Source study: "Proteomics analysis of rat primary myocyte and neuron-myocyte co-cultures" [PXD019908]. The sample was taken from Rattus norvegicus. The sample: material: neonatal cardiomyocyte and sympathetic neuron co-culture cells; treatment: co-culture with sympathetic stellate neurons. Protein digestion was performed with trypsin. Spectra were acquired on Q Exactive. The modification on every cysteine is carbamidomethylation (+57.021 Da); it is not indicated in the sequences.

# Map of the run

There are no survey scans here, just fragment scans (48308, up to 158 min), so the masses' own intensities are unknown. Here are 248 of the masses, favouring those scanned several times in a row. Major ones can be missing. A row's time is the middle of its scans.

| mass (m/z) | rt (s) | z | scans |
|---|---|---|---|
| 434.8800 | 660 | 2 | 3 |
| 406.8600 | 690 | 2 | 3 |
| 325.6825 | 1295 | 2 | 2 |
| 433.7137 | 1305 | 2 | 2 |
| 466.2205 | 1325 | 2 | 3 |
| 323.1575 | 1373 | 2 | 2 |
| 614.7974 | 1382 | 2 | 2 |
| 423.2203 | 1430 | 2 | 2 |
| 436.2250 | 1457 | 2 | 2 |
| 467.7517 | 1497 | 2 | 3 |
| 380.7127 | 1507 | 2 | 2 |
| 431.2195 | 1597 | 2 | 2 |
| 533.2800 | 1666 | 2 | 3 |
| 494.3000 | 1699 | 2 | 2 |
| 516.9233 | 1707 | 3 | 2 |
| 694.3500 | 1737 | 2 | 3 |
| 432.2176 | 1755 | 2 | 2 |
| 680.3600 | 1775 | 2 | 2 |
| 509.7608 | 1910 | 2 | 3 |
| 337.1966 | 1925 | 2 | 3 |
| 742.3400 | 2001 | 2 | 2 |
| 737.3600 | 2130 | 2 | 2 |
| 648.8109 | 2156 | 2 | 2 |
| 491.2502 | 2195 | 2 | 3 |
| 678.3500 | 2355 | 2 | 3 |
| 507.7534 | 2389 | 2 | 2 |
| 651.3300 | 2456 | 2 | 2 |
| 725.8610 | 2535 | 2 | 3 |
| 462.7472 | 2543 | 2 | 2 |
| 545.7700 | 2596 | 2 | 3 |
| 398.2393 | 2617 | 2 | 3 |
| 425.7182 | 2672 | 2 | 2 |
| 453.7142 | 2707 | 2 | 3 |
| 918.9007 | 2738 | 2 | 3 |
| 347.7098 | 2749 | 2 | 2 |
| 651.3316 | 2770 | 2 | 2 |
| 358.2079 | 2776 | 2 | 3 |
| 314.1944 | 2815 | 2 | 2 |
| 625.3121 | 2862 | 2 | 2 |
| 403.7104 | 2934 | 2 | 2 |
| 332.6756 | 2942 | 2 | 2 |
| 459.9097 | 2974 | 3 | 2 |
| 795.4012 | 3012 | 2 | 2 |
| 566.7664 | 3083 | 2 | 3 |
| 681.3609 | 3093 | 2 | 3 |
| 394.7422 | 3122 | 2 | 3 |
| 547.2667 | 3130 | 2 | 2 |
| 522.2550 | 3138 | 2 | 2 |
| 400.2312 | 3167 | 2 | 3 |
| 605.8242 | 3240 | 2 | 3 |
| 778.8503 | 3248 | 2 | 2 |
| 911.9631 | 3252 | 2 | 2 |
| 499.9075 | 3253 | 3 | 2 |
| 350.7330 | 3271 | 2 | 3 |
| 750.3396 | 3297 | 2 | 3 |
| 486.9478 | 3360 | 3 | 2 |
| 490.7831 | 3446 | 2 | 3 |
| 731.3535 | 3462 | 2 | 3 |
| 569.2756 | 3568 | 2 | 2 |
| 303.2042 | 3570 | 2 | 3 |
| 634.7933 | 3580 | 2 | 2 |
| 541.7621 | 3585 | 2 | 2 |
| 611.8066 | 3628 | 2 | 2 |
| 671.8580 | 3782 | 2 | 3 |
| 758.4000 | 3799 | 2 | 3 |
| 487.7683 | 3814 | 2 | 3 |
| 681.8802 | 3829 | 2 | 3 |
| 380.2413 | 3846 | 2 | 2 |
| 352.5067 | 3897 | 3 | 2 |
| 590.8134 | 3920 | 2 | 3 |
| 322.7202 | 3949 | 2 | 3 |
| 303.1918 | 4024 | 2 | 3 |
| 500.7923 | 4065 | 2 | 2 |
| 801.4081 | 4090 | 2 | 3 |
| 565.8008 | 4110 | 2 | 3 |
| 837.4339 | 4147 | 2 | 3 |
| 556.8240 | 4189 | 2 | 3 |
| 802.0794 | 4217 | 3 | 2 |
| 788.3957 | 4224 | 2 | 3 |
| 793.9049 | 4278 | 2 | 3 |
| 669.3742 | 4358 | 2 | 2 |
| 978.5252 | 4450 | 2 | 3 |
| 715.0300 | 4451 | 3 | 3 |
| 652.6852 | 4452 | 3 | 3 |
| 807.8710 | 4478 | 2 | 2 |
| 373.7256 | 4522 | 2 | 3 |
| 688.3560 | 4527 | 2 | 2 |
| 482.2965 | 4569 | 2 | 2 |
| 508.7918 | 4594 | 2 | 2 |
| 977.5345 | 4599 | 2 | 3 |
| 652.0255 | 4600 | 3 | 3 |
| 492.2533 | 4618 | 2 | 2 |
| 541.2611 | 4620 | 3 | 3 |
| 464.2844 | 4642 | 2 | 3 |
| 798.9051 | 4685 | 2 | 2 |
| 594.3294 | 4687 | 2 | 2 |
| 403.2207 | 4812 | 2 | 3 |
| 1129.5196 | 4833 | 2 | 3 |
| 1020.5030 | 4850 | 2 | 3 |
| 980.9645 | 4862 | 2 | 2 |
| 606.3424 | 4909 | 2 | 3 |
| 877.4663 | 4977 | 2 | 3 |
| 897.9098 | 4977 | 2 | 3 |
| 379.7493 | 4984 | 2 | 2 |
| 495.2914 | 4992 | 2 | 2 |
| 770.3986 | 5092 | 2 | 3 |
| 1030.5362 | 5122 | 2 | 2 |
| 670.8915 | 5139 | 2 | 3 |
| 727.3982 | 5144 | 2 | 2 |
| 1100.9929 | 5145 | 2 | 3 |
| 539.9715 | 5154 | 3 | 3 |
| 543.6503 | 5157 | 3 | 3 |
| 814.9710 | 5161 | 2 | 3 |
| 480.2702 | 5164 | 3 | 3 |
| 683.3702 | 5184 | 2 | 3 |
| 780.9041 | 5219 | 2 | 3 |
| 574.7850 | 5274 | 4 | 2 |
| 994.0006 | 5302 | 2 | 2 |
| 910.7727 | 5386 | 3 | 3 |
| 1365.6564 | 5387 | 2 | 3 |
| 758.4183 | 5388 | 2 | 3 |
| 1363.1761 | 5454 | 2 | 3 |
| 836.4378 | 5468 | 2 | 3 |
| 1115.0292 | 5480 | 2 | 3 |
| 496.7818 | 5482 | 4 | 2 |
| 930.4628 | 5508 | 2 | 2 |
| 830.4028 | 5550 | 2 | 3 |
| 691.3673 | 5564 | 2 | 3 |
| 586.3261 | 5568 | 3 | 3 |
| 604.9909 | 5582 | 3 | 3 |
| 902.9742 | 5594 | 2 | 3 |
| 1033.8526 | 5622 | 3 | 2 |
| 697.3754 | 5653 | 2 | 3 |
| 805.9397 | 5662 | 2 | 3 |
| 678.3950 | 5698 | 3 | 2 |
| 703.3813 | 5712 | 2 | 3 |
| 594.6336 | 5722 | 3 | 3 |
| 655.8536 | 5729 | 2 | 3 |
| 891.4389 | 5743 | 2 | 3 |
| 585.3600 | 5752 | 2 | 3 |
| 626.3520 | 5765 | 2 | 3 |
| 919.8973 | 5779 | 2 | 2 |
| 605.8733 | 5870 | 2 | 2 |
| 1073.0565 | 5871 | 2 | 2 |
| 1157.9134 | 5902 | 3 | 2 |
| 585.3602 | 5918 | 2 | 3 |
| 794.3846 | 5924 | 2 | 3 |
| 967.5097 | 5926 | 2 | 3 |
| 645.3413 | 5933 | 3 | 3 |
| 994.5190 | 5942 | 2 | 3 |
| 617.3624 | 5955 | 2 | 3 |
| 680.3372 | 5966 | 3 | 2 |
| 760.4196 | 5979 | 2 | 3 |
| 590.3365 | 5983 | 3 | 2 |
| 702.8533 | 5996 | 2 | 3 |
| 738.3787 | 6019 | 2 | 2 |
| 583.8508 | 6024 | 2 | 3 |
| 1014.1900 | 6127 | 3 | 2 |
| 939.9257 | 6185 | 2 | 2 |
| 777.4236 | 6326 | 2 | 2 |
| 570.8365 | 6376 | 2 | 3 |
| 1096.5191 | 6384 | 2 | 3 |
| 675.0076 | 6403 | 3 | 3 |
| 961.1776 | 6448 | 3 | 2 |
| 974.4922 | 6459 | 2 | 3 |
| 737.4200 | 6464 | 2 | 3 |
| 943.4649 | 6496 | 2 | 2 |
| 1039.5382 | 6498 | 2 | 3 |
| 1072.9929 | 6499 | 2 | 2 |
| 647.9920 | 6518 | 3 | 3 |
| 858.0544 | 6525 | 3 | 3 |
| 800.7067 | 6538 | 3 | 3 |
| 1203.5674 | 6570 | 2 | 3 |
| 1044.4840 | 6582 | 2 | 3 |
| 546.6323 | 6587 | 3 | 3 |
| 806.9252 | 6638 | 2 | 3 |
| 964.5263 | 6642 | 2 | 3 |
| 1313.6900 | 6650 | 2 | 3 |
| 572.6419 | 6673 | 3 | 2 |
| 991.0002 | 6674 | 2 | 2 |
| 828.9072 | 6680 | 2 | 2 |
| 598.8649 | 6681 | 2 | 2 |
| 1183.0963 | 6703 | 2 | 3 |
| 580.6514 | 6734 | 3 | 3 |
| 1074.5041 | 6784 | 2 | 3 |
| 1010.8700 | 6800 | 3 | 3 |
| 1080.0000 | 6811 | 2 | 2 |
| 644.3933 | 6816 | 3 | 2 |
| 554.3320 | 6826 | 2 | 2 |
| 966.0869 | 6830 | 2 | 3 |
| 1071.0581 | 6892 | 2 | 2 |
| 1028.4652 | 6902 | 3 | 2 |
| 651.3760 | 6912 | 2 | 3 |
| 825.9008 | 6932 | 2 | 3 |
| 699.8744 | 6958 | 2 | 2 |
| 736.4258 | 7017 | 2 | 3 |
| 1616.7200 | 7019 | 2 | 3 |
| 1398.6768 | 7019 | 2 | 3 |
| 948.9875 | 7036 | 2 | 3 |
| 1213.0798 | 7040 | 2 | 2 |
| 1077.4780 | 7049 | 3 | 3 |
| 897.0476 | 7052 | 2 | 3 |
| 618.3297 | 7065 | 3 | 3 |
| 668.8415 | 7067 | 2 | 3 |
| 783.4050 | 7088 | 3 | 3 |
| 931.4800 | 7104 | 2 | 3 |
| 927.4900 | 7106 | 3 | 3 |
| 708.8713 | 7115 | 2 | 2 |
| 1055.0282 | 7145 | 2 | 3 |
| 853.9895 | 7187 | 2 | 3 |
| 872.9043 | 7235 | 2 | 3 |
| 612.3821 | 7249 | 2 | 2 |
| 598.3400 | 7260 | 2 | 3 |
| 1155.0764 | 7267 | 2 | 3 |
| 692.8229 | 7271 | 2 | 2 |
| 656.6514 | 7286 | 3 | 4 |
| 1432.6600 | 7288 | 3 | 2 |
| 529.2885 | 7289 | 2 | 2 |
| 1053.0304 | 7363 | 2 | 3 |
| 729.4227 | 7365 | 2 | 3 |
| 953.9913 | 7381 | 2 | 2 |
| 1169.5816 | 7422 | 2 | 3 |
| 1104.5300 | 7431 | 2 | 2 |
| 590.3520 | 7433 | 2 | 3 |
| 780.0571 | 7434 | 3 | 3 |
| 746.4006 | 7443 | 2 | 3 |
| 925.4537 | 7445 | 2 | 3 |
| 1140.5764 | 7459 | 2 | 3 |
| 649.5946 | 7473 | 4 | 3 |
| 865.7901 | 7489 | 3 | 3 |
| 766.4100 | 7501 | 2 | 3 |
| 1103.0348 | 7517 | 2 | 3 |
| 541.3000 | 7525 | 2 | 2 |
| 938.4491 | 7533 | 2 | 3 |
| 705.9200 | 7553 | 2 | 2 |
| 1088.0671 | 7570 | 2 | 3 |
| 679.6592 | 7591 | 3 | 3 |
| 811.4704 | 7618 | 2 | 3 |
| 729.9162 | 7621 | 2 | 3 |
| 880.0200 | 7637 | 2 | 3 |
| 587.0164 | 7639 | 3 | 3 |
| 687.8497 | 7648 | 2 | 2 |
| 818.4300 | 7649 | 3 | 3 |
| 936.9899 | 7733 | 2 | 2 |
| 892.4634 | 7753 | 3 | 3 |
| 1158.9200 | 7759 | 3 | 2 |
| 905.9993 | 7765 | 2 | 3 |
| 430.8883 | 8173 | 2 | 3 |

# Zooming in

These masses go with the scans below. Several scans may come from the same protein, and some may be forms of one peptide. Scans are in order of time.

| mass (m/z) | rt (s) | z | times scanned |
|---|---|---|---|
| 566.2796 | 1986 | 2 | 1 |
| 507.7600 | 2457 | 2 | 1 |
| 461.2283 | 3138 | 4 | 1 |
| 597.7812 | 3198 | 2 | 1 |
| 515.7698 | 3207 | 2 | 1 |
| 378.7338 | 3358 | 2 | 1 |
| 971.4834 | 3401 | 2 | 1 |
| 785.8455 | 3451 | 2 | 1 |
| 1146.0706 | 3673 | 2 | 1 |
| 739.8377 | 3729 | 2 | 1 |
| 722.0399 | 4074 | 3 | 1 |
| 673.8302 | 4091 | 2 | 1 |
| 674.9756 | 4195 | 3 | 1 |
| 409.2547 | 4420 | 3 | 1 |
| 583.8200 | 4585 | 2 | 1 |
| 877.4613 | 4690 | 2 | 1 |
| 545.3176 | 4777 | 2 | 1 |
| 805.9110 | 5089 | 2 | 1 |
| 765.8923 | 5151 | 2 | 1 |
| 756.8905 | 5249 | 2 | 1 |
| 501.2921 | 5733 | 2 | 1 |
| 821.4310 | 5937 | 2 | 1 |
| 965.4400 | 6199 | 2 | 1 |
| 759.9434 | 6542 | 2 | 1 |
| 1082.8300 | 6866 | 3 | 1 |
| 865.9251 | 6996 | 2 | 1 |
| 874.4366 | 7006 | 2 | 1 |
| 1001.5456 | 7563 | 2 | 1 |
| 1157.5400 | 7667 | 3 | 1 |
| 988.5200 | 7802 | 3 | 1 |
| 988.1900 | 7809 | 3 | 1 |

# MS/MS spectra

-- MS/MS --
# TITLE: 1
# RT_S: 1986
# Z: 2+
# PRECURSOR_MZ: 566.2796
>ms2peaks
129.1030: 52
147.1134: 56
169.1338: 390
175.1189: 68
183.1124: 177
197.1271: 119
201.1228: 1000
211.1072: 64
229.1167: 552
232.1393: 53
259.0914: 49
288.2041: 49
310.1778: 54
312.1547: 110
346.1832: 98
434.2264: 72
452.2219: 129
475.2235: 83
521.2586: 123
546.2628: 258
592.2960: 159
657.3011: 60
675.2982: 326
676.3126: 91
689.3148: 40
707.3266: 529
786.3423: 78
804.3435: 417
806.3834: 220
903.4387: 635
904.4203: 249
Fragment matches: 129.1030 is y1-18; 147.1134 is y1; 169.1338 is internal PV-28; 197.1271 is internal PV; 201.1228 is a2; 211.1072 is b2-18; 229.1167 is b2; 312.1547 is internal PVD; 434.2264 is y4; 452.2219 is y9^2; 521.2586 is y5; 592.2960 is y6; 689.3148 is y7-18; 707.3266 is y7; 806.3834 is y8; 903.4387 is y9
First choice: VEPVDASGTEK
Match confidence: 0.99
Source protein: 4-trimethylaminobutyraldehyde dehydrogenase (Aldh9a1, Q9JLJ3)

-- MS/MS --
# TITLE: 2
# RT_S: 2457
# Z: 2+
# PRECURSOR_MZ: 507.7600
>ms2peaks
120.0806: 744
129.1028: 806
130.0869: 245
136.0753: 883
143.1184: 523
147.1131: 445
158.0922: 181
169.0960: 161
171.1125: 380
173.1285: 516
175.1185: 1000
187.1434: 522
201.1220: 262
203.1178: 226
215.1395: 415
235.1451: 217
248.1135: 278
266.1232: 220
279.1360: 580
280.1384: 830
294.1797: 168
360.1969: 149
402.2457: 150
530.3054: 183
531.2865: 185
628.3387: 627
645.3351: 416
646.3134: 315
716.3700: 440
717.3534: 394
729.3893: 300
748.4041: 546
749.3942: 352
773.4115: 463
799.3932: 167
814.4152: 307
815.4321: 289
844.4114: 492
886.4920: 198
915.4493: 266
Fragment matches: 158.0922 is y1-17; 173.1285 is a2; 175.1185 is y1; 201.1220 is b2; 402.2457 is y3; 531.2865 is y4; 646.3134 is y5; 717.3534 is y6
First choice: SLPADEVQR
Match confidence: 0.90
Source protein: RNA polymerase I subunit E (Polr1e, F7ESP7)

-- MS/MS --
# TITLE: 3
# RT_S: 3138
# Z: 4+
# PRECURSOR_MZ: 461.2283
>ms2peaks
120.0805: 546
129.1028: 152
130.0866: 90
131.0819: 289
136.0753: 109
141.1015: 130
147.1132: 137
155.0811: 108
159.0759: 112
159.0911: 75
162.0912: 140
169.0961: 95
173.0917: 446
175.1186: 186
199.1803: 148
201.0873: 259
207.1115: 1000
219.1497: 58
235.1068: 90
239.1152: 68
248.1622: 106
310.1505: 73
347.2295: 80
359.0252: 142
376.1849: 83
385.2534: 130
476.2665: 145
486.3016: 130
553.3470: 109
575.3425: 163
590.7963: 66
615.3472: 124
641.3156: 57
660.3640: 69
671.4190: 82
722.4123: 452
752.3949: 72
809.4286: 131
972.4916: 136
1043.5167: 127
Fragment matches: 120.0805 is immonium F; 131.0819 is internal SA-28; 136.0753 is immonium Y; 141.1015 is internal AP-28; 155.0811 is internal AT-18; 159.0759 is internal SA; 169.0961 is internal AP; 173.0917 is internal AT; 175.1186 is y1; 207.1115 is a2; 235.1068 is b2; 239.1152 is internal TH; 310.1505 is internal ATH; 385.2534 is y3; 486.3016 is y4; 590.7963 is y10^2; 615.3472 is y5; 641.3156 is y11^2; 752.3949 is y6; 809.4286 is y7; 972.4916 is y8; 1043.5167 is y9
First choice: SFSAPATHAYGHETPLR
Match confidence: 0.99
Source protein: Tensin 1 (Tns1, A0A8I6A656)

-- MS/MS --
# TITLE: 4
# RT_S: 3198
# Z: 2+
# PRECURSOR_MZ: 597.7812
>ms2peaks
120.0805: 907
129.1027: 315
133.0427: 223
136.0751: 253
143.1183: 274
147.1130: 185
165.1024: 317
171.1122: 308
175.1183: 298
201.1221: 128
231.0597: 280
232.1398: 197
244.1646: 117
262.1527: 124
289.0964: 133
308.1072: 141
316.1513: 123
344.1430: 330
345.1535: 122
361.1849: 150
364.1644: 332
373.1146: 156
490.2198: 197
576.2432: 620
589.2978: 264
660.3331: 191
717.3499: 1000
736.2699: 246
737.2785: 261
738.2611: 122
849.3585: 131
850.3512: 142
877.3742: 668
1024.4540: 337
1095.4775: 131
Fragment matches: 120.0805 is immonium F; 133.0427 is immonium C(cam); 143.1183 is a2; 171.1122 is b2; 175.1183 is y1; 232.1398 is y2; 289.0964 is internal CGA; 308.1072 is internal FC; 361.1849 is y3; 490.2198 is y4; 589.2978 is y5; 660.3331 is y6; 717.3499 is y7; 877.3742 is y8; 1024.4540 is y9; 1095.4775 is y10
First choice: VAFCGAVEEGR
Match confidence: 0.99
Source protein: Aldehyde dehydrogenase family 16 member A1 (Aldh16a1, Q3T1L0)
Probably co-isolated: DDILCPDCGK (2+, m/z 596.75): 147.1130 is y1; 231.0597 is b2; 344.1430 is b3; 364.1644 is y3; 576.2432 is y5; 736.2699 is y6; 849.3585 is y7

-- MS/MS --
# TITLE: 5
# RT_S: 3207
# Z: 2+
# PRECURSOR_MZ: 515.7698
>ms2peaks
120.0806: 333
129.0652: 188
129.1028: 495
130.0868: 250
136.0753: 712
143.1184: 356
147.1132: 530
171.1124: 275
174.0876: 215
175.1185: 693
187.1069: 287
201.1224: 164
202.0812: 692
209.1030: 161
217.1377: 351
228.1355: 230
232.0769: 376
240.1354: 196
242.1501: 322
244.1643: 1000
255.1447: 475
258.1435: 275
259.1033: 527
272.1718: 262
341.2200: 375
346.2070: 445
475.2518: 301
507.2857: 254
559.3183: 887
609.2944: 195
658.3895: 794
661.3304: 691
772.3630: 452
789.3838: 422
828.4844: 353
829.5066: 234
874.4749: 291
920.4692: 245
Fragment matches: 129.0652 is b2; 129.1028 is y1-18; 130.0868 is y1-17; 147.1132 is y1; 242.1501 is b3; 258.1435 is y2-17; 346.2070 is y3; 475.2518 is y4; 661.3304 is y5; 772.3630 is y6-17; 789.3838 is y6
First choice: AGIQWEAQK
Match confidence: 0.99
Source protein: NAD(P)(+)--arginine ADP-ribosyltransferase (Art3, A0A8I6A9H4)

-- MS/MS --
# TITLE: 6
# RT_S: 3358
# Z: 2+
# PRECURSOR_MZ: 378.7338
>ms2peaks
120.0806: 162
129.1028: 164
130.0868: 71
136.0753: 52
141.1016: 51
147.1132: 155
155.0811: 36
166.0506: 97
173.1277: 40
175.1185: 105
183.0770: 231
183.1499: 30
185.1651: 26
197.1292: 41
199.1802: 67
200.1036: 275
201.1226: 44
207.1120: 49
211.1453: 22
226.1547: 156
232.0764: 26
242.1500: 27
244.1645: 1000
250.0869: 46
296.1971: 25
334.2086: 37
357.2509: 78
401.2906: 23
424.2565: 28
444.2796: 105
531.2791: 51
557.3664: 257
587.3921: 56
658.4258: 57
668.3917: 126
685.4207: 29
Fragment matches: 129.1028 is y1-18; 130.0868 is y1-17; 147.1132 is y1; 173.1277 is internal LS-28; 183.0770 is b2-17; 183.1499 is internal LP-28; 200.1036 is b2; 201.1226 is internal LS; 211.1453 is internal LP; 226.1547 is y2-18; 242.1500 is internal QL; 244.1645 is y2; 334.2086 is y6-18^2; 357.2509 is y3; 444.2796 is y4; 557.3664 is y5; 668.3917 is y6-17; 685.4207 is y6
First choice: AQLSLPK
Match confidence: 0.99
Source protein: NAD(P)(+)--arginine ADP-ribosyltransferase (Art3, A0A8I6A9H4)

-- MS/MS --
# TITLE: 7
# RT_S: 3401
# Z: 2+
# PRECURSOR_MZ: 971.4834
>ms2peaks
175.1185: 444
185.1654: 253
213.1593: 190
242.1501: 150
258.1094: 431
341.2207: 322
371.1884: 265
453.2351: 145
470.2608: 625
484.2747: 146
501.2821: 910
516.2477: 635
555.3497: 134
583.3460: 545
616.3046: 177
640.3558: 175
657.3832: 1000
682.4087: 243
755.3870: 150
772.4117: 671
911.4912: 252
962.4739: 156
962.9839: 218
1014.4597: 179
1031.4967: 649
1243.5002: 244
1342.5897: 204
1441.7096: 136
Fragment matches: 175.1185 is y1; 185.1654 is a2; 213.1593 is b2; 242.1501 is internal LQ; 258.1094 is internal QE; 341.2207 is b3; 453.2351 is b4-17; 470.2608 is b4; 501.2821 is y5; 516.2477 is y10^2; 555.3497 is a5; 583.3460 is b5; 640.3558 is y6-17; 657.3832 is y6; 682.4087 is b6; 755.3870 is y7-17; 772.4117 is y7; 911.4912 is b8; 962.4739 is precursor-18^2; 962.9839 is precursor-17^2; 1014.4597 is y10-17; 1031.4967 is y10; 1342.5897 is y13-17; 1441.7096 is b13
First choice: VLQELVNDGSDDRPAGTR
Match confidence: 0.99
Source protein: Isoform 2 of PDZ and LIM domain protein 3 (Pdlim3, Q66HS7-2) (or a close relative)

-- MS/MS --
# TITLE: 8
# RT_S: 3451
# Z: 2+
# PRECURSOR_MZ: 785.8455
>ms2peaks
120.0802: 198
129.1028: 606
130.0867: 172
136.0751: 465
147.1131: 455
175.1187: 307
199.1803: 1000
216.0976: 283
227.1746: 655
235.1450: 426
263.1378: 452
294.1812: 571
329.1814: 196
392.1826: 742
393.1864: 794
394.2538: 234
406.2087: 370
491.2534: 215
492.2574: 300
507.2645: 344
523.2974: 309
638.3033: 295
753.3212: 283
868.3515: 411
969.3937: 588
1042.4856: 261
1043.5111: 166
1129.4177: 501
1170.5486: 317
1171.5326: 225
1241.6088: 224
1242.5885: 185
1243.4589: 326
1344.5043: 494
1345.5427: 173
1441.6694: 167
Fragment matches: 129.1028 is y1-18; 130.0867 is y1-17; 147.1131 is y1; 199.1803 is a2; 216.0976 is internal TN; 227.1746 is b2; 329.1814 is internal LTN; 406.2087 is y3; 507.2645 is y4; 638.3033 is y5; 753.3212 is y6; 868.3515 is y7; 969.3937 is y8; 1129.4177 is y9; 1243.4589 is y10; 1344.5043 is y11
First choice: ILTNCTDDMTCVK
Match confidence: 0.99
Source protein: 4-trimethylaminobutyraldehyde dehydrogenase (Aldh9a1, Q9JLJ3)

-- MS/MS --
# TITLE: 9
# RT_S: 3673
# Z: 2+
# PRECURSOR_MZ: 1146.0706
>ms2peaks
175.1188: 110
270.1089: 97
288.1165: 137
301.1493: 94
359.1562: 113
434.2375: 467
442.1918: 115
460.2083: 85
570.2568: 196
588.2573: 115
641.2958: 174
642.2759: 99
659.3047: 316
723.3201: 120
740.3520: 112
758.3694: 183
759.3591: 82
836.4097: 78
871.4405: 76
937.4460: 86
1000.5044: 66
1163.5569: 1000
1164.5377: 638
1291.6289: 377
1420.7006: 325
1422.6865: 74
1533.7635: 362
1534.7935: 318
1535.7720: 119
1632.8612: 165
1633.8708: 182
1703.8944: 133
Fragment matches: 175.1188 is y1; 270.1089 is b3-18; 288.1165 is b3; 301.1493 is internal ATQ; 359.1562 is b4; 434.2375 is y4; 442.1918 is b5-18; 460.2083 is b5; 570.2568 is b6-18; 588.2573 is b6; 641.2958 is b7-18; 642.2759 is b7-17; 659.3047 is b7; 723.3201 is y7; 740.3520 is b8-18; 758.3694 is b8; 836.4097 is y8; 871.4405 is b9; 937.4460 is y9; 1000.5044 is b10; 1163.5569 is y11; 1291.6289 is y12; 1420.7006 is y13; 1533.7635 is y14; 1632.8612 is y15; 1633.8708 is y15 13C; 1703.8944 is y16
First choice: ASEATQAVLEKPETLSSDASTR
Match confidence: 0.99
Source protein: Very long-chain specific acyl-CoA dehydrogenase, mitochondrial (Acadvl, P45953)

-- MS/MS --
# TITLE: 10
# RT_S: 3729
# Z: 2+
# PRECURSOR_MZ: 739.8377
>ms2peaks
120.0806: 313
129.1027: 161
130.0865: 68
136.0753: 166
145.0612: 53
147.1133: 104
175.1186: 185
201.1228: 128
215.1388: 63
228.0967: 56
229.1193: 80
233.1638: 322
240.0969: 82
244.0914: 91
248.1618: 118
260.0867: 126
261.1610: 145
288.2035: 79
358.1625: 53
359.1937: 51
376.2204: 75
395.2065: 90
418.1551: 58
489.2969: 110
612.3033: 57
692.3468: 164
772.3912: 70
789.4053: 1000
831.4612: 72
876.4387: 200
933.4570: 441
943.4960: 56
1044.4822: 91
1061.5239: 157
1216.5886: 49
Fragment matches: 120.0806 is immonium F; 145.0612 is internal SG; 175.1186 is y1; 228.0967 is b3-18; 233.1638 is internal FL-28; 244.0914 is internal DQ; 260.0867 is internal SGD; 261.1610 is internal FL; 288.2035 is y2; 418.1551 is b5; 692.3468 is y5; 789.4053 is y6; 876.4387 is y7; 933.4570 is y8; 1044.4822 is y9-17; 1061.5239 is y9
First choice: ASSGDQGSPPCFLR
Match confidence: 0.99
Source protein: Obscurin-like protein 1 (Obsl1, D3ZZ80)

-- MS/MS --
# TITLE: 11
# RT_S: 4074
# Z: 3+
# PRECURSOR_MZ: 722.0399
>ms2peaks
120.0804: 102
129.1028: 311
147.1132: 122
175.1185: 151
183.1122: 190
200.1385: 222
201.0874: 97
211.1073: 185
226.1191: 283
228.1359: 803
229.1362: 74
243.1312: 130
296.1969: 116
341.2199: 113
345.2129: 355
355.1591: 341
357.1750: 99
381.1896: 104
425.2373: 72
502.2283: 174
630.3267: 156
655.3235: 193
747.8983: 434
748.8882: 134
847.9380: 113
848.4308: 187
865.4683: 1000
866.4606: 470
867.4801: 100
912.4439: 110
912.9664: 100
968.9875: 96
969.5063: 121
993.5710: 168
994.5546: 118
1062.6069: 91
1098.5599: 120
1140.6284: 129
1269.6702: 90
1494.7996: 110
Fragment matches: 120.0804 is immonium F; 175.1185 is y1; 200.1385 is a2; 201.0874 is internal EA; 211.1073 is b2-17; 226.1191 is internal PQ; 228.1359 is b2; 341.2199 is b3; 502.2283 is internal PQEF; 630.3267 is internal PQEFK; 655.3235 is y6; 747.8983 is y13^2; 847.9380 is y15^2; 848.4308 is y8-17; 865.4683 is y8; 912.4439 is y16^2; 968.9875 is y17^2; 993.5710 is y9; 1140.6284 is y10; 1269.6702 is y11; 1494.7996 is y13
First choice: INLEAEPQEFKPIGTAHNR
Match confidence: 0.99
Source protein: Isoform 2 of PDZ and LIM domain protein 3 (Pdlim3, Q66HS7-2)

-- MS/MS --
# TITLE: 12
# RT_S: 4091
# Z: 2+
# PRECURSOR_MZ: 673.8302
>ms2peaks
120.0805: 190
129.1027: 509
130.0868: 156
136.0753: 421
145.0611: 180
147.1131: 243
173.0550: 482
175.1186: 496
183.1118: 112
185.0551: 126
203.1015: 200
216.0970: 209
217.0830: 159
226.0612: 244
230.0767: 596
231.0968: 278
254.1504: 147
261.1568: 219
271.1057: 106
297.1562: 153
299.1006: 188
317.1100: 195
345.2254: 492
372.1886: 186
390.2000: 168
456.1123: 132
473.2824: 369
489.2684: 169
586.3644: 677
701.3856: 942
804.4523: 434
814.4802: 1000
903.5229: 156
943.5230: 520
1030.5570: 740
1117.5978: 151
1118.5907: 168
Fragment matches: 145.0611 is a2; 173.0550 is b2; 175.1186 is y1; 217.0830 is internal SE; 230.0767 is b3; 299.1006 is b4-18; 317.1100 is b4; 345.2254 is y3; 473.2824 is y4; 586.3644 is y5; 701.3856 is y6; 814.4802 is y7; 943.5230 is y8; 1030.5570 is y9; 1117.5978 is y10
First choice: N[Deamidated]GGSSELDLQGIR
Match confidence: 0.98
Source protein: Canopy 2 homolog (Zebrafish) (Cnpy2, A0A8I6APW9)

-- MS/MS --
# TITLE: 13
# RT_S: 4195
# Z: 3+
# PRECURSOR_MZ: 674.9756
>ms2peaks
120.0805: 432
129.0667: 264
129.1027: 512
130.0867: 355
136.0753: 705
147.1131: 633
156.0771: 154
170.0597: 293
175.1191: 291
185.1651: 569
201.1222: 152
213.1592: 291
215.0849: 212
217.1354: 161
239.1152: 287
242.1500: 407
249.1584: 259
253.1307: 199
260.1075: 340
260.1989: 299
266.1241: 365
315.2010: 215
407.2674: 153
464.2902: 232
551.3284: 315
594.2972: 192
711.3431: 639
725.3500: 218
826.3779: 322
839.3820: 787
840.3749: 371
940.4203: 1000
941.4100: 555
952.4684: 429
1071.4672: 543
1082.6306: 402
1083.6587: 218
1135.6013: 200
Fragment matches: 120.0805 is immonium F; 129.0667 is b2; 129.1027 is y1-18; 130.0867 is y1-17; 147.1131 is y1; 201.1222 is internal VT; 239.1152 is internal TH; 260.1075 is b3; 260.1989 is y2; 266.1241 is internal HQ; 407.2674 is y3; 464.2902 is y4; 551.3284 is y5; 711.3431 is y6; 725.3500 is b7; 826.3779 is y7; 839.3820 is b8; 940.4203 is y8; 952.4684 is b9; 1071.4672 is y9
First choice: GAMVTHQNIMNDCSGFIK
Match confidence: 0.99
Source protein: Long-chain-fatty-acid--CoA ligase 1 (Acsl1, P18163)

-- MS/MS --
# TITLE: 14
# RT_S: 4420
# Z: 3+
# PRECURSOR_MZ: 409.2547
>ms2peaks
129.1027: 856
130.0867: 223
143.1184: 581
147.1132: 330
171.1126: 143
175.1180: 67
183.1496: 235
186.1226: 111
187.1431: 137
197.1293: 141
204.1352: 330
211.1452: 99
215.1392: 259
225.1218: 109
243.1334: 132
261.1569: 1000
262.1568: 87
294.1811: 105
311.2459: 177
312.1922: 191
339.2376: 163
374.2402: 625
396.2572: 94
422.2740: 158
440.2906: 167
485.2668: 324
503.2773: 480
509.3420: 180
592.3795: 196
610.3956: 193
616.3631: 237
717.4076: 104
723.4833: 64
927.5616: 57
Fragment matches: 129.1027 is y1-18; 130.0867 is y1-17; 143.1184 is a2; 147.1132 is y1; 171.1126 is b2; 183.1496 is internal PI-28; 186.1226 is y2-18; 187.1431 is internal IT-28; 197.1293 is internal IT-18; 204.1352 is y2; 211.1452 is internal PI; 215.1392 is internal IT; 225.1218 is internal LE-18; 243.1334 is internal LE; 261.1569 is y3; 294.1811 is internal PIT-18; 312.1922 is internal PIT; 339.2376 is internal IKP; 374.2402 is y4; 396.2572 is b4; 440.2906 is internal KPIT; 485.2668 is y5-18; 503.2773 is y5; 509.3420 is b5; 592.3795 is b6-18; 610.3956 is b6; 616.3631 is y6; 717.4076 is y7; 723.4833 is b7; 927.5616 is y9
First choice: GIKPITLELGGK
Match confidence: 0.99
Source protein: 4-trimethylaminobutyraldehyde dehydrogenase (Aldh9a1, Q9JLJ3)

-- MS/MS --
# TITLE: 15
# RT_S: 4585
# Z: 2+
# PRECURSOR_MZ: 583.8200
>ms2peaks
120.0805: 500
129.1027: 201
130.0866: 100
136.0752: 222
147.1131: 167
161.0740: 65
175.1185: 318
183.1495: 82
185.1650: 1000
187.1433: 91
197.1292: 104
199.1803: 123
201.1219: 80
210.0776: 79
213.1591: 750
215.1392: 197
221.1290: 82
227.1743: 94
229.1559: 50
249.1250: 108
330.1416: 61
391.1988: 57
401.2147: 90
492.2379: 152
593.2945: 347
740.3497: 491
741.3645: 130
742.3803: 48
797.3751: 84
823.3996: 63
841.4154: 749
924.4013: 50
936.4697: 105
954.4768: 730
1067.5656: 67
Fragment matches: 120.0805 is immonium F; 175.1185 is y1; 185.1650 is a2; 187.1433 is internal LT-28; 197.1292 is internal LT-18; 199.1803 is internal LL-28; 213.1591 is b2; 215.1392 is internal LT; 221.1290 is internal TF-28; 227.1743 is internal LL; 249.1250 is internal TF; 391.1988 is y3; 492.2379 is y4; 593.2945 is y5; 740.3497 is y6; 823.3996 is y7-18; 841.4154 is y7; 936.4697 is y8-18; 954.4768 is y8; 1067.5656 is y9
First choice: VLLTFTTSER
Match confidence: 0.90
Source protein: Obscurin-like protein 1 (Obsl1, D3ZZ80)

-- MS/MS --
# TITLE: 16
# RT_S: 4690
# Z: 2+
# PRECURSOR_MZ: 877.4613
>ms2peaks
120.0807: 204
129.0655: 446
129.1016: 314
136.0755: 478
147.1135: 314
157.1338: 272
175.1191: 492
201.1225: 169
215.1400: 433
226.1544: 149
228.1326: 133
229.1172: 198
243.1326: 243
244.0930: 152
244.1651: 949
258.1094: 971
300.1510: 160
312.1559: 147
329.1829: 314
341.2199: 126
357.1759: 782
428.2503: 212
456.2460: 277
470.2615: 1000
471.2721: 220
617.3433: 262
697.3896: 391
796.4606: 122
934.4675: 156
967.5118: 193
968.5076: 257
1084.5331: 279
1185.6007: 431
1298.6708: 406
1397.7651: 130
Fragment matches: 129.0655 is b2; 129.1016 is y1-18; 147.1135 is y1; 201.1225 is internal EV-28; 215.1400 is internal LT; 226.1544 is y2-18; 228.1326 is internal QV; 229.1172 is internal EV; 244.1651 is y2; 258.1094 is b3; 329.1829 is a4; 357.1759 is b4; 428.2503 is a5; 456.2460 is b5; 470.2615 is y4; 697.3896 is y7; 796.4606 is y8; 1084.5331 is y10; 1185.6007 is y11; 1298.6708 is y12; 1397.7651 is y13
First choice: GAEVVLTCQVGGLPEPK
Match confidence: 0.99
Source protein: Obscurin-like protein 1 (Obsl1, D3ZZ80)

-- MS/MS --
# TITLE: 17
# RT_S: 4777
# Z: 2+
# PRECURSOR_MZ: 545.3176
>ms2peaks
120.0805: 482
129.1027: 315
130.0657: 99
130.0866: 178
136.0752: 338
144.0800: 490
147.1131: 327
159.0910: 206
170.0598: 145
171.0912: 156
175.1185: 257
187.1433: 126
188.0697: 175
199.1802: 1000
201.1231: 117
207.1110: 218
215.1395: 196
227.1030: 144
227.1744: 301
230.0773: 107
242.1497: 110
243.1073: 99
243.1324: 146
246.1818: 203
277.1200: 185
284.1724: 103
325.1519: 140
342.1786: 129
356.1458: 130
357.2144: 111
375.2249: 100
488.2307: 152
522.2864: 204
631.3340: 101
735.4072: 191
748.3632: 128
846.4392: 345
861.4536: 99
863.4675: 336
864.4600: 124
Fragment matches: 120.0805 is immonium F; 129.1027 is y1-18; 130.0866 is y1-17; 147.1131 is y1; 199.1802 is a2; 227.1744 is b2; 242.1497 is internal IQ; 243.1073 is internal QN; 246.1818 is y2; 277.1200 is internal FE; 342.1786 is internal QNV; 357.2144 is y3-18; 375.2249 is y3; 522.2864 is y4; 735.4072 is y6; 846.4392 is y7-17; 863.4675 is y7
First choice: LIQNVFEVK
Match confidence: 0.99
Source protein: Exocyst complex component 5 (Exoc5, P97878)

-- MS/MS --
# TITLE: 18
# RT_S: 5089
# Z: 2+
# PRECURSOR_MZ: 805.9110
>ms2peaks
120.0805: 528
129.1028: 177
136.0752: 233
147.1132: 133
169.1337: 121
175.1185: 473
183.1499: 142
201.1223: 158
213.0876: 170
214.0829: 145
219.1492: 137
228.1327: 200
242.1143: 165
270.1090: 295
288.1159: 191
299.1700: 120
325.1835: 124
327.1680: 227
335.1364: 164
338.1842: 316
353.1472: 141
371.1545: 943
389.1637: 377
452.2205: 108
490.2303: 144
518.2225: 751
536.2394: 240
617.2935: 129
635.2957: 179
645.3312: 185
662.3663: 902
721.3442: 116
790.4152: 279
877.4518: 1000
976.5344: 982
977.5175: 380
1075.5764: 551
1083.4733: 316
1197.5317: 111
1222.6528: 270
Fragment matches: 120.0805 is immonium F; 136.0752 is immonium Y; 175.1185 is y1; 213.0876 is b2-18; 228.1327 is internal LN; 270.1090 is b3-18; 288.1159 is b3; 325.1835 is internal PLN; 338.1842 is y2; 371.1545 is b4-18; 389.1637 is b4; 452.2205 is y3; 518.2225 is b5-18; 536.2394 is b5; 617.2935 is b6-18; 635.2957 is b6; 645.3312 is y5-17; 662.3663 is y5; 790.4152 is y6; 877.4518 is y7; 976.5344 is y8; 1075.5764 is y9; 1222.6528 is y10
First choice: [Acetyl]-STGTFVVSQPLNYR
Match confidence: 0.99
Source protein: 4-trimethylaminobutyraldehyde dehydrogenase (Aldh9a1, Q9JLJ3)

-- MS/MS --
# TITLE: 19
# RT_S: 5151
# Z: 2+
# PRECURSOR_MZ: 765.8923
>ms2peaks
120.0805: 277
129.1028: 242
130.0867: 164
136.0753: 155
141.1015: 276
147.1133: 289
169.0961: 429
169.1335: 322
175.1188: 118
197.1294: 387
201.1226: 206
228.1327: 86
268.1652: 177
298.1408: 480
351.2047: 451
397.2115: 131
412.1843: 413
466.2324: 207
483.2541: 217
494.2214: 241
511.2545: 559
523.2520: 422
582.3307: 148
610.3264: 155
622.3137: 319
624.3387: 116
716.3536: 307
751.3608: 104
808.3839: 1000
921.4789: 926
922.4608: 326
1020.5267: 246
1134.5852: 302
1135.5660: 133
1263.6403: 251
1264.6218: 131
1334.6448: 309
Fragment matches: 120.0805 is immonium F; 129.1028 is y1-18; 130.0867 is y1-17; 141.1015 is internal PA-28; 147.1133 is y1; 169.0961 is internal PA; 169.1335 is a2; 197.1294 is b2; 268.1652 is b3; 298.1408 is internal PAE; 351.2047 is y3; 397.2115 is b4; 412.1843 is internal PAEN; 466.2324 is y4; 494.2214 is b5-17; 511.2545 is b5; 523.2520 is y5; 582.3307 is a6; 610.3264 is b6; 622.3137 is y6; 624.3387 is internal PAENVL; 716.3536 is y14^2; 751.3608 is y7; 808.3839 is y8; 921.4789 is y9; 1020.5267 is y10; 1134.5852 is y11; 1263.6403 is y12; 1334.6448 is y13
First choice: VPAENVLGEVGDGFK
Match confidence: 0.99
Source protein: Very long-chain specific acyl-CoA dehydrogenase, mitochondrial (Acadvl, P45953)

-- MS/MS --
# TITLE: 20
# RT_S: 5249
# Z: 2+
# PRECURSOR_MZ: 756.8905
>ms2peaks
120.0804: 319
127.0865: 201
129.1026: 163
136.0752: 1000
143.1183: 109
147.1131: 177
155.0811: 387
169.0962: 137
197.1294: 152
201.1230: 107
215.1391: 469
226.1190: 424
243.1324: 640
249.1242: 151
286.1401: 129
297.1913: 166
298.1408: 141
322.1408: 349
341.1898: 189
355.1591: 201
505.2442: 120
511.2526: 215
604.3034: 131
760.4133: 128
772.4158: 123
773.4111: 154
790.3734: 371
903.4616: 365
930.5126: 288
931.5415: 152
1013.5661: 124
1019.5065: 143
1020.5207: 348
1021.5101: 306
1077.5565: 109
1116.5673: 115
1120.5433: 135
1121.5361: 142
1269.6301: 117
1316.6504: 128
Relative to scan 19, the neutral mass is about 18.00 Da lighter. The peaks in common include that scan's b2, b5 and y1. Shifted by that mass: that scan's y5 to 505.2442, y6 to 604.3034, y8 to 790.3734, y9 to 903.4616, y11 to 1116.5673.
Fragment matches: 120.0804 is immonium F; 129.1026 is y1-18; 147.1131 is y1; 197.1294 is b2; 286.1401 is internal GEV; 298.1408 is internal PAE; 505.2442 is y5; 511.2526 is b5; 604.3034 is y6; 790.3734 is y8; 903.4616 is y9; 1116.5673 is y11; 1316.6504 is y13
First choice: VPAENVLGEVGD[Dehydrated]GFK
Match confidence: 0.85
Source protein: Very long-chain specific acyl-CoA dehydrogenase, mitochondrial (Acadvl, P45953)

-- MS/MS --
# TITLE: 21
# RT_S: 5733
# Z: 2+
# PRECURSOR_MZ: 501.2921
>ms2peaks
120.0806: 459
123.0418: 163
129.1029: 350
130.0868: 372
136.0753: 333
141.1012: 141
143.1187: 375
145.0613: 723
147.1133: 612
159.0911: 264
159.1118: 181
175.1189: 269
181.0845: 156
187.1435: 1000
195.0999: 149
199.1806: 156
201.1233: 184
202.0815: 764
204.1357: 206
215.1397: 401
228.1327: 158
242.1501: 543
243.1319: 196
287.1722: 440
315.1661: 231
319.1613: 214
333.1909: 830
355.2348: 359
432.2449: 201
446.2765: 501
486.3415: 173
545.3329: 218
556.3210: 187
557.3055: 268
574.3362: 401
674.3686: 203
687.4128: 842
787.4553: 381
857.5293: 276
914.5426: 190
Fragment matches: 129.1029 is y1-18; 130.0868 is y1-17; 145.0613 is b2; 147.1133 is y1; 159.0911 is immonium W; 202.0815 is b3; 228.1327 is internal GGL; 242.1501 is internal LQ; 287.1722 is a4; 315.1661 is b4; 333.1909 is y2; 355.2348 is internal LLQ; 446.2765 is y3; 556.3210 is y4-18; 557.3055 is y4-17; 574.3362 is y4; 687.4128 is y5; 857.5293 is y7; 914.5426 is y8
First choice: SGGLLQLWK
Match confidence: 0.99
Source protein: Pleckstrin homology-like domain family A member 3 (Phlda3, Q5PQT7)

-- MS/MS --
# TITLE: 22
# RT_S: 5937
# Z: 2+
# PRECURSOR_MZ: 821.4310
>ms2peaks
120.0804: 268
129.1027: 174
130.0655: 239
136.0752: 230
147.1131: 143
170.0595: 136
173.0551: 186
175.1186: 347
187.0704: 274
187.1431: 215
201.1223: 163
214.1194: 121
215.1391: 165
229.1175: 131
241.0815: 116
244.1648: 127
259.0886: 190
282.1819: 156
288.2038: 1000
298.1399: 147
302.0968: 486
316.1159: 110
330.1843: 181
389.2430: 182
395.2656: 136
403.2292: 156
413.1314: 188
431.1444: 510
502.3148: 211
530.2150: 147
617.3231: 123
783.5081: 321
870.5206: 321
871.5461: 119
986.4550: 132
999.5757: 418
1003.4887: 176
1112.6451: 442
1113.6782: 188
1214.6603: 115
Fragment matches: 129.1027 is y1-18; 147.1131 is y1; 173.0551 is b2; 282.1819 is internal PAL; 302.0968 is b3; 316.1159 is internal GEE; 389.2430 is y3; 395.2656 is internal PALL; 413.1314 is b4-18; 431.1444 is b4; 502.3148 is y4; 530.2150 is b5; 783.5081 is y7; 870.5206 is y8; 999.5757 is y9; 1112.6451 is y10
First choice: DGEEVLESPALLLEK
Match confidence: 0.99
Source protein: Obscurin-like protein 1 (Obsl1, D3ZZ80)

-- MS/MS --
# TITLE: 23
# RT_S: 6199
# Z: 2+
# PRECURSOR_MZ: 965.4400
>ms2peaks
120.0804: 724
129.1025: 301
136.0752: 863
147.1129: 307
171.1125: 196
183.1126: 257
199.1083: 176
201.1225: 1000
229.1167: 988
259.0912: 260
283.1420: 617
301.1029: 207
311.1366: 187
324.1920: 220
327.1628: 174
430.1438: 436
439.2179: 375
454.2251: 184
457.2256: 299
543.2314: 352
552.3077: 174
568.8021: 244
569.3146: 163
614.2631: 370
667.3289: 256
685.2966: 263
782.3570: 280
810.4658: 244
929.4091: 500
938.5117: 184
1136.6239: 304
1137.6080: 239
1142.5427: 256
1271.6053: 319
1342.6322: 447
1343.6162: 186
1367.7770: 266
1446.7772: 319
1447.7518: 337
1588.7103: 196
Fragment matches: 120.0804 is immonium F; 129.1025 is y1-18; 136.0752 is immonium Y; 147.1129 is y1; 201.1225 is a2; 229.1167 is b2; 324.1920 is b3-18; 439.2179 is b4-18; 457.2256 is b4; 552.3077 is y4; 667.3289 is y5; 782.3570 is y6; 929.4091 is y7; 1142.5427 is y9; 1342.6322 is y11; 1588.7103 is y13
First choice: EVLDMAENVFDDEYLK
Match confidence: 0.99
Source protein: NAD(P)(+)--arginine ADP-ribosyltransferase (Art3, A0A8I6A9H4)

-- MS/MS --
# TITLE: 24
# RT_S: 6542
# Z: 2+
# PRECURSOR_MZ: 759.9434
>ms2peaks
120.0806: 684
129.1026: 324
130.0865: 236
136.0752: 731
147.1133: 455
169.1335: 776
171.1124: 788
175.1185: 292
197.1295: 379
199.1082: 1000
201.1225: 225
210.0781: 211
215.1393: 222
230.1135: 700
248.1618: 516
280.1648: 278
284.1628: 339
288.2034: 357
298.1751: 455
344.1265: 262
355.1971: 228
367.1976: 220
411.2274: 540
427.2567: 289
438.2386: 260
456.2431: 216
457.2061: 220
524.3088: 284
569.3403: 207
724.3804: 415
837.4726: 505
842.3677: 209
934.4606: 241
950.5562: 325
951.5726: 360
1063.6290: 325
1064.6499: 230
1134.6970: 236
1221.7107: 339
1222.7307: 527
Fragment matches: 129.1026 is y1-18; 130.0865 is y1-17; 136.0752 is immonium Y; 147.1133 is y1; 169.1335 is internal PV-28; 171.1124 is a2; 197.1295 is internal PV; 199.1082 is b2; 248.1618 is y2; 280.1648 is b3-18; 284.1628 is internal PVS; 298.1751 is b3; 355.1971 is internal PVSA; 367.1976 is b4-18; 411.2274 is y3; 427.2567 is internal LLAE; 438.2386 is b5-18; 456.2431 is b5; 524.3088 is y4; 569.3403 is b6; 724.3804 is y6; 837.4726 is y7; 950.5562 is y8; 1063.6290 is y9; 1134.6970 is y10; 1221.7107 is y11
First choice: TPVSALLLAEIYTK
Match confidence: 0.99
Source protein: 4-trimethylaminobutyraldehyde dehydrogenase (Aldh9a1, Q9JLJ3)

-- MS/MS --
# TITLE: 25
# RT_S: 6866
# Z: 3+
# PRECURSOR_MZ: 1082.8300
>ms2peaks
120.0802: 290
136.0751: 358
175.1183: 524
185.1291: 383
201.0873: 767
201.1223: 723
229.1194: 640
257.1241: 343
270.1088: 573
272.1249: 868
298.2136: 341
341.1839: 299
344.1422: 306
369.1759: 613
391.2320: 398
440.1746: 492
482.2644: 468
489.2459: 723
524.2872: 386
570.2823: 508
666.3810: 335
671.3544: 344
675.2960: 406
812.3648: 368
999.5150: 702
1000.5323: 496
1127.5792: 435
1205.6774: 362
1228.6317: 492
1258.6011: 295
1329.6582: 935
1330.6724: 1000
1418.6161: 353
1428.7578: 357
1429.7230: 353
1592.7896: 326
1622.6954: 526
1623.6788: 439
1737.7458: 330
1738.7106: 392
Fragment matches: 120.0802 is immonium F; 175.1183 is y1; 201.0873 is b2; 257.1241 is internal AAN; 270.1088 is internal PGD; 272.1249 is b3; 298.2136 is internal ILA; 369.1759 is internal PGDV; 440.1746 is b5-17; 482.2644 is internal PGDVI; 489.2459 is y4; 570.2823 is b6; 675.2960 is y6; 812.3648 is y7; 1258.6011 is y24^2; 1418.6161 is y13; 1622.6954 is y15; 1737.7458 is y16
First choice: AEAANLCPGDVILAIDGFGTESMTHADAQDR as its M+1 isotope
Match confidence: 0.85
Source protein: Isoform 2 of PDZ and LIM domain protein 3 (Pdlim3, Q66HS7-2) (or a close relative)

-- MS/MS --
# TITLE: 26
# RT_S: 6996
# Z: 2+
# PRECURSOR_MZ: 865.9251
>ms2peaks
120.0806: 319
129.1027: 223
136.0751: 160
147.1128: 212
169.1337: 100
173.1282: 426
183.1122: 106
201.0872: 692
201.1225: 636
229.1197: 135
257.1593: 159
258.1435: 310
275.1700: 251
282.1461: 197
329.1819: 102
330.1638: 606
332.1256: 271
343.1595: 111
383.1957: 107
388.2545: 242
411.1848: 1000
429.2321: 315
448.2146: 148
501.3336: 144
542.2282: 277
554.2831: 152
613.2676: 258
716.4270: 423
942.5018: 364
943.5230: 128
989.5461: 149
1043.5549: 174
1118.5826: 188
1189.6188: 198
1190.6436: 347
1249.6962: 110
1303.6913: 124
Fragment matches: 129.1027 is y1-18; 147.1128 is y1; 183.1122 is a2; 201.0872 is internal AE; 257.1593 is y2-18; 258.1435 is y2-17; 275.1700 is y2; 282.1461 is b3; 329.1819 is internal IGSA; 332.1256 is internal AEM; 388.2545 is y3; 411.1848 is b4; 501.3336 is y4; 542.2282 is b5; 613.2676 is b6; 716.4270 is y7; 989.5461 is y9; 1118.5826 is y10; 1189.6188 is y11
First choice: [Gln->pyro-Glu]-QVAEMAECIGSALIQK
Match confidence: 0.99
Source protein: Long-chain-fatty-acid--CoA ligase 1 (Acsl1, P18163)

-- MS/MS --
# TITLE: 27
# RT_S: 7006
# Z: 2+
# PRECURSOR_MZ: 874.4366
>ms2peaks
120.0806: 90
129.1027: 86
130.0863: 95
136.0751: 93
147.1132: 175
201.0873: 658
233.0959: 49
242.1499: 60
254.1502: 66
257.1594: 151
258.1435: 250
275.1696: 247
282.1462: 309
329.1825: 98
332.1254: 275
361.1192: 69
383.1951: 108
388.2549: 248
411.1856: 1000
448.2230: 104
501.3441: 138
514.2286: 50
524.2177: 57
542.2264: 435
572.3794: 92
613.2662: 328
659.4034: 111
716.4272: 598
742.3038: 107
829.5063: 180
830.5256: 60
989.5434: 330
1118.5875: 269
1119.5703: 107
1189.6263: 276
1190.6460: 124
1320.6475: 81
Compared with scan 26, the neutral mass is about 17.02 Da heavier. The peaks in common include that scan's y1, y2, y3, y4, y7, y9, y10 and y11.
Fragment matches: 129.1027 is y1-18; 130.0863 is y1-17; 147.1132 is y1; 201.0873 is internal AE; 242.1499 is internal IQ; 257.1594 is y2-18; 258.1435 is y2-17; 275.1696 is y2; 282.1462 is b3-17; 329.1825 is internal IGSA; 332.1254 is internal AEM; 361.1192 is internal AEC; 388.2549 is y3; 411.1856 is b4-17; 501.3441 is y4; 542.2264 is b5-17; 572.3794 is y5; 613.2662 is b6-17; 659.4034 is y6; 716.4272 is y7; 742.3038 is b7-17; 829.5063 is y8; 989.5434 is y9; 1118.5875 is y10; 1189.6263 is y11; 1320.6475 is y12
First choice: QVAEMAECIGSALIQK
Match confidence: 0.99
Source protein: Long-chain-fatty-acid--CoA ligase 1 (Acsl1, P18163)

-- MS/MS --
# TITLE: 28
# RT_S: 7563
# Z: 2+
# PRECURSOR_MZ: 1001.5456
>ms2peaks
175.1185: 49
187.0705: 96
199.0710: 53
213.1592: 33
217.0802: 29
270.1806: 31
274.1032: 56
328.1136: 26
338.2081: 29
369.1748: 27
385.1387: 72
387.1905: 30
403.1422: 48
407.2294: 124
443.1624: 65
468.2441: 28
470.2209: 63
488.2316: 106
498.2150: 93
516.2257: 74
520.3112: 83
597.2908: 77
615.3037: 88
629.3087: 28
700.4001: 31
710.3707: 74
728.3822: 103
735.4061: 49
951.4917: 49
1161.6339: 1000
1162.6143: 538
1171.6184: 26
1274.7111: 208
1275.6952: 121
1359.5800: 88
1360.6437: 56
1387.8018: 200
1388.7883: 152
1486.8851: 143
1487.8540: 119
Fragment matches: 175.1185 is y1; 187.0705 is internal EG; 199.0710 is b2-18; 213.1592 is internal IV; 217.0802 is b2; 270.1806 is internal GIV; 274.1032 is internal SEG; 328.1136 is b3-18; 385.1387 is b4-18; 387.1905 is internal SEGI; 403.1422 is b4; 488.2316 is a5; 498.2150 is b5-18; 516.2257 is b5; 597.2908 is b6-18; 615.3037 is b6; 710.3707 is b7-18; 728.3822 is b7; 735.4061 is y6; 951.4917 is y8; 1161.6339 is y10; 1274.7111 is y11; 1387.8018 is y12; 1486.8851 is y13
First choice: ESEGIVLIPLSEVFQVSR
Match confidence: 0.99
Source protein: NAD(P)(+)--arginine ADP-ribosyltransferase (Art3, A0A8I6A9H4)

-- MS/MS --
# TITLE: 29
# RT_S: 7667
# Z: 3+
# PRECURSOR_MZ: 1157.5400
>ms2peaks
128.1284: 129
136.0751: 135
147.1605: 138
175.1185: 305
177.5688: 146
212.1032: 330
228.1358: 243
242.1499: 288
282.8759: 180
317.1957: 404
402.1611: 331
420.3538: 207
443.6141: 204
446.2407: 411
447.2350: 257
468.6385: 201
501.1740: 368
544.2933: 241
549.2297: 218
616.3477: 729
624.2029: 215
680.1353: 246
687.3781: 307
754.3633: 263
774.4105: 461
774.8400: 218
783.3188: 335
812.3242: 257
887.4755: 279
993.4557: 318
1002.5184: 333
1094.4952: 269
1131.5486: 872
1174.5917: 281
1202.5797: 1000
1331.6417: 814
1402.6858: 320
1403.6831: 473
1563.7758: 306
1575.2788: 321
Fragment matches: 175.1185 is y1; 212.1032 is b2; 228.1358 is internal NL; 242.1499 is internal LQ; 317.1957 is y3; 402.1611 is internal TGEN; 446.2407 is y4; 501.1740 is internal PCQD; 616.3477 is y6; 687.3781 is y7; 774.4105 is y8; 783.3188 is b7; 993.4557 is b9; 1002.5184 is y10; 1094.4952 is b10; 1131.5486 is y11; 1202.5797 is y12; 1331.6417 is y13; 1402.6858 is y14; 1403.6831 is y14 13C
First choice: NPAPCQDPITGENLASCLQAEAEDISAAVEAAR as its M+2 isotope
Match confidence: 0.85
Alternative assignments: NPAPCQDPITGEN[Deamidated]LASCLQAEAEDISAAVEAAR as its M+1 isotope 0.05
A deamidated peptide is hard to tell from a heavier isotope of the unmodified one.
Source protein: Aldehyde dehydrogenase family 16 member A1 (Aldh16a1, Q3T1L0)

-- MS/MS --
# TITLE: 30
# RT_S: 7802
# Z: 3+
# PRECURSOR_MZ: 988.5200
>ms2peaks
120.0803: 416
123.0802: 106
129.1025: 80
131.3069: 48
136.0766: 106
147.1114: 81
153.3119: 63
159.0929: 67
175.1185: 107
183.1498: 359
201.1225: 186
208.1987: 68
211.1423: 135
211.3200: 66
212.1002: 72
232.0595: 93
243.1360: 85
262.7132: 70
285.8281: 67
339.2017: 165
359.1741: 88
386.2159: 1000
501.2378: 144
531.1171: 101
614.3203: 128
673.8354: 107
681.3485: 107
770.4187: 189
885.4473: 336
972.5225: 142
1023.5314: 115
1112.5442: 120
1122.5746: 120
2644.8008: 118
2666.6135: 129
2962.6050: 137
Fragment matches: 120.0803 is immonium F; 175.1185 is y1; 201.1225 is a2; 243.1360 is internal LE; 339.2017 is internal PLQ; 359.1741 is internal VMQ; 386.2159 is y3; 501.2378 is y4; 614.3203 is y5; 770.4187 is y7; 885.4473 is y8; 1023.5314 is b9; 1122.5746 is y20-18^2
First choice: EVMQVLSHVVLEFPLQQVDGVLDPNR as its M+2 isotope
Match confidence: 0.80
Source protein: Translation initiation factor eIF2B subunit epsilon (Eif2b5, Q64350), if the peptide is right

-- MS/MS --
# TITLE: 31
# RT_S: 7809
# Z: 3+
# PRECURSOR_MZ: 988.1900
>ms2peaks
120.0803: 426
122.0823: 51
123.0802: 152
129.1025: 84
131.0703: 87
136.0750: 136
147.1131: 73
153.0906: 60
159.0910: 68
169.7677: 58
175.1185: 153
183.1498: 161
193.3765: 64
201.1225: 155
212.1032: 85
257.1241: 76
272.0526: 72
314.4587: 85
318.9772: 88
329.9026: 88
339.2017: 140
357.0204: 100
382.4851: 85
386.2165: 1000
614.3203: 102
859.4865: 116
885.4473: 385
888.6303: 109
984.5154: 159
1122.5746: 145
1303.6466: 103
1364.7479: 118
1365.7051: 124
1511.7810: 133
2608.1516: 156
Fragment matches: 120.0803 is immonium F; 175.1185 is y1; 201.1225 is a2; 212.1032 is internal PN; 257.1241 is internal QQ; 339.2017 is internal PLQ; 386.2165 is y3; 614.3203 is y5; 885.4473 is y8; 984.5154 is y9; 1122.5746 is y20-18^2; 1364.7479 is b12; 1511.7810 is b13
First choice: EVMQVLSHVVLEFPLQQVDGVLDPNR as its M+1 isotope
Match confidence: 0.85
Source protein: Translation initiation factor eIF2B subunit epsilon (Eif2b5, Q64350)

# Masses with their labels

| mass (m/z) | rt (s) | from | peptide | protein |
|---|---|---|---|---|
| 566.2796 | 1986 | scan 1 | VEPVDASGTEK | Aldh9a1 |
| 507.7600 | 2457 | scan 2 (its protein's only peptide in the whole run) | SLPADEVQR | Polr1e (rests on one peptide) |
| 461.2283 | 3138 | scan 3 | SFSAPATHAYGHETPLR | Tns1 |
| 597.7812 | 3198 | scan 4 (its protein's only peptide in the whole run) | VAFCGAVEEGR | Aldh16a1 (rests on one peptide) |
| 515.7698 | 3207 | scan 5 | AGIQWEAQK | Art3 |
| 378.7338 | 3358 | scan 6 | AQLSLPK | Art3 |
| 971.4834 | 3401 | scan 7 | VLQELVNDGSDDRPAGTR | Pdlim3 (or a close relative) |
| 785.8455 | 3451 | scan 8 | ILTNCTDDMTCVK | Aldh9a1 |
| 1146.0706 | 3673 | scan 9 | ASEATQAVLEKPETLSSDASTR | Acadvl |
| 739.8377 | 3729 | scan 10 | ASSGDQGSPPCFLR | Obsl1 |
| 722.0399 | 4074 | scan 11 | INLEAEPQEFKPIGTAHNR | Pdlim3 |
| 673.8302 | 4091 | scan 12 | N[Deamidated]GGSSELDLQGIR | Cnpy2 |
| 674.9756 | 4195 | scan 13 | GAMVTHQNIMNDCSGFIK | Acsl1 |
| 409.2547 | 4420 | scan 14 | GIKPITLELGGK | Aldh9a1 |
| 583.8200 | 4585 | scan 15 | VLLTFTTSER | Obsl1 |
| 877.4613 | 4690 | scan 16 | GAEVVLTCQVGGLPEPK | Obsl1 |
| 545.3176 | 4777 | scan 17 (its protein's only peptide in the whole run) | LIQNVFEVK | Exoc5 (rests on one peptide) |
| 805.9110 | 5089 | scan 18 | [Acetyl]-STGTFVVSQPLNYR | Aldh9a1 |
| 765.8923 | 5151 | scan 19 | VPAENVLGEVGDGFK | Acadvl |
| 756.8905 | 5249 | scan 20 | VPAENVLGEVGD[Dehydrated]GFK | Acadvl |
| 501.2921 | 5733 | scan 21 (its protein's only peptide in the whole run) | SGGLLQLWK | Phlda3 (rests on one peptide) |
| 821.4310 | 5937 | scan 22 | DGEEVLESPALLLEK | Obsl1 |
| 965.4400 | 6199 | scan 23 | EVLDMAENVFDDEYLK | Art3 |
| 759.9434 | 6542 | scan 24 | TPVSALLLAEIYTK | Aldh9a1 |
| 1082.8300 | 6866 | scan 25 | AEAANLCPGDVILAIDGFGTESMTHADAQDR as its M+1 isotope | Pdlim3 (or a close relative) |
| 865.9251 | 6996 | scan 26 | [Gln->pyro-Glu]-QVAEMAECIGSALIQK | Acsl1 |
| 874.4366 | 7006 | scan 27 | QVAEMAECIGSALIQK | Acsl1 |
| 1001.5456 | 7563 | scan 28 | ESEGIVLIPLSEVFQVSR | Art3 |
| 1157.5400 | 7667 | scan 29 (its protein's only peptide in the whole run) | NPAPCQDPITGENLASCLQAEAEDISAAVEAAR as its M+2 isotope | Aldh16a1 (rests on one peptide) |
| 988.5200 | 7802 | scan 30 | EVMQVLSHVVLEFPLQQVDGVLDPNR as its M+2 isotope (uncertain) | Eif2b5, if the peptide is right |
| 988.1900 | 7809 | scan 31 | EVMQVLSHVVLEFPLQQVDGVLDPNR as its M+1 isotope | Eif2b5 |

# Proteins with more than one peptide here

- Scans 1, 8, 14, 18 and 24: 5 peptides of 4-trimethylaminobutyraldehyde dehydrogenase (Aldh9a1, Q9JLJ3). These scans cover residues 2-15, 20-30, 185-198, 247-258 and 377-389 of its 494 residues.
- Scans 4 and 29: 2 peptides of Aldehyde dehydrogenase family 16 member A1 (Aldh16a1, Q3T1L0). These scans cover residues 55-87 and 246-256 of its 802 residues.
- Scans 5, 6, 23 and 28: 4 peptides of NAD(P)(+)--arginine ADP-ribosyltransferase (Art3, A0A8I6A9H4). These scans cover residues 86-101, 132-147 and 276-293 of its 433 residues.
- Scans 7, 11 and 25: 3 peptides of Isoform 2 of PDZ and LIM domain protein 3 (Pdlim3, Q66HS7-2). These scans cover residues 38-68, 102-120 and 206-223 of its 314 residues. 2 of the peptides could also come from a close relative.
- Scans 9, 19 and 20: 2 peptides of Very long-chain specific acyl-CoA dehydrogenase, mitochondrial (Acadvl, P45953). These scans cover residues 41-62 and 317-331 of its 655 residues.
- Scans 10, 15, 16 and 22: 4 peptides of Obscurin-like protein 1 (Obsl1, D3ZZ80). These scans cover residues 3-16, 142-158, 724-733 and 934-948 of its 1805 residues.
- Scans 13, 26 and 27: 2 peptides of Long-chain-fatty-acid--CoA ligase 1 (Acsl1, P18163). These scans cover residues 126-141 and 286-303 of its 699 residues.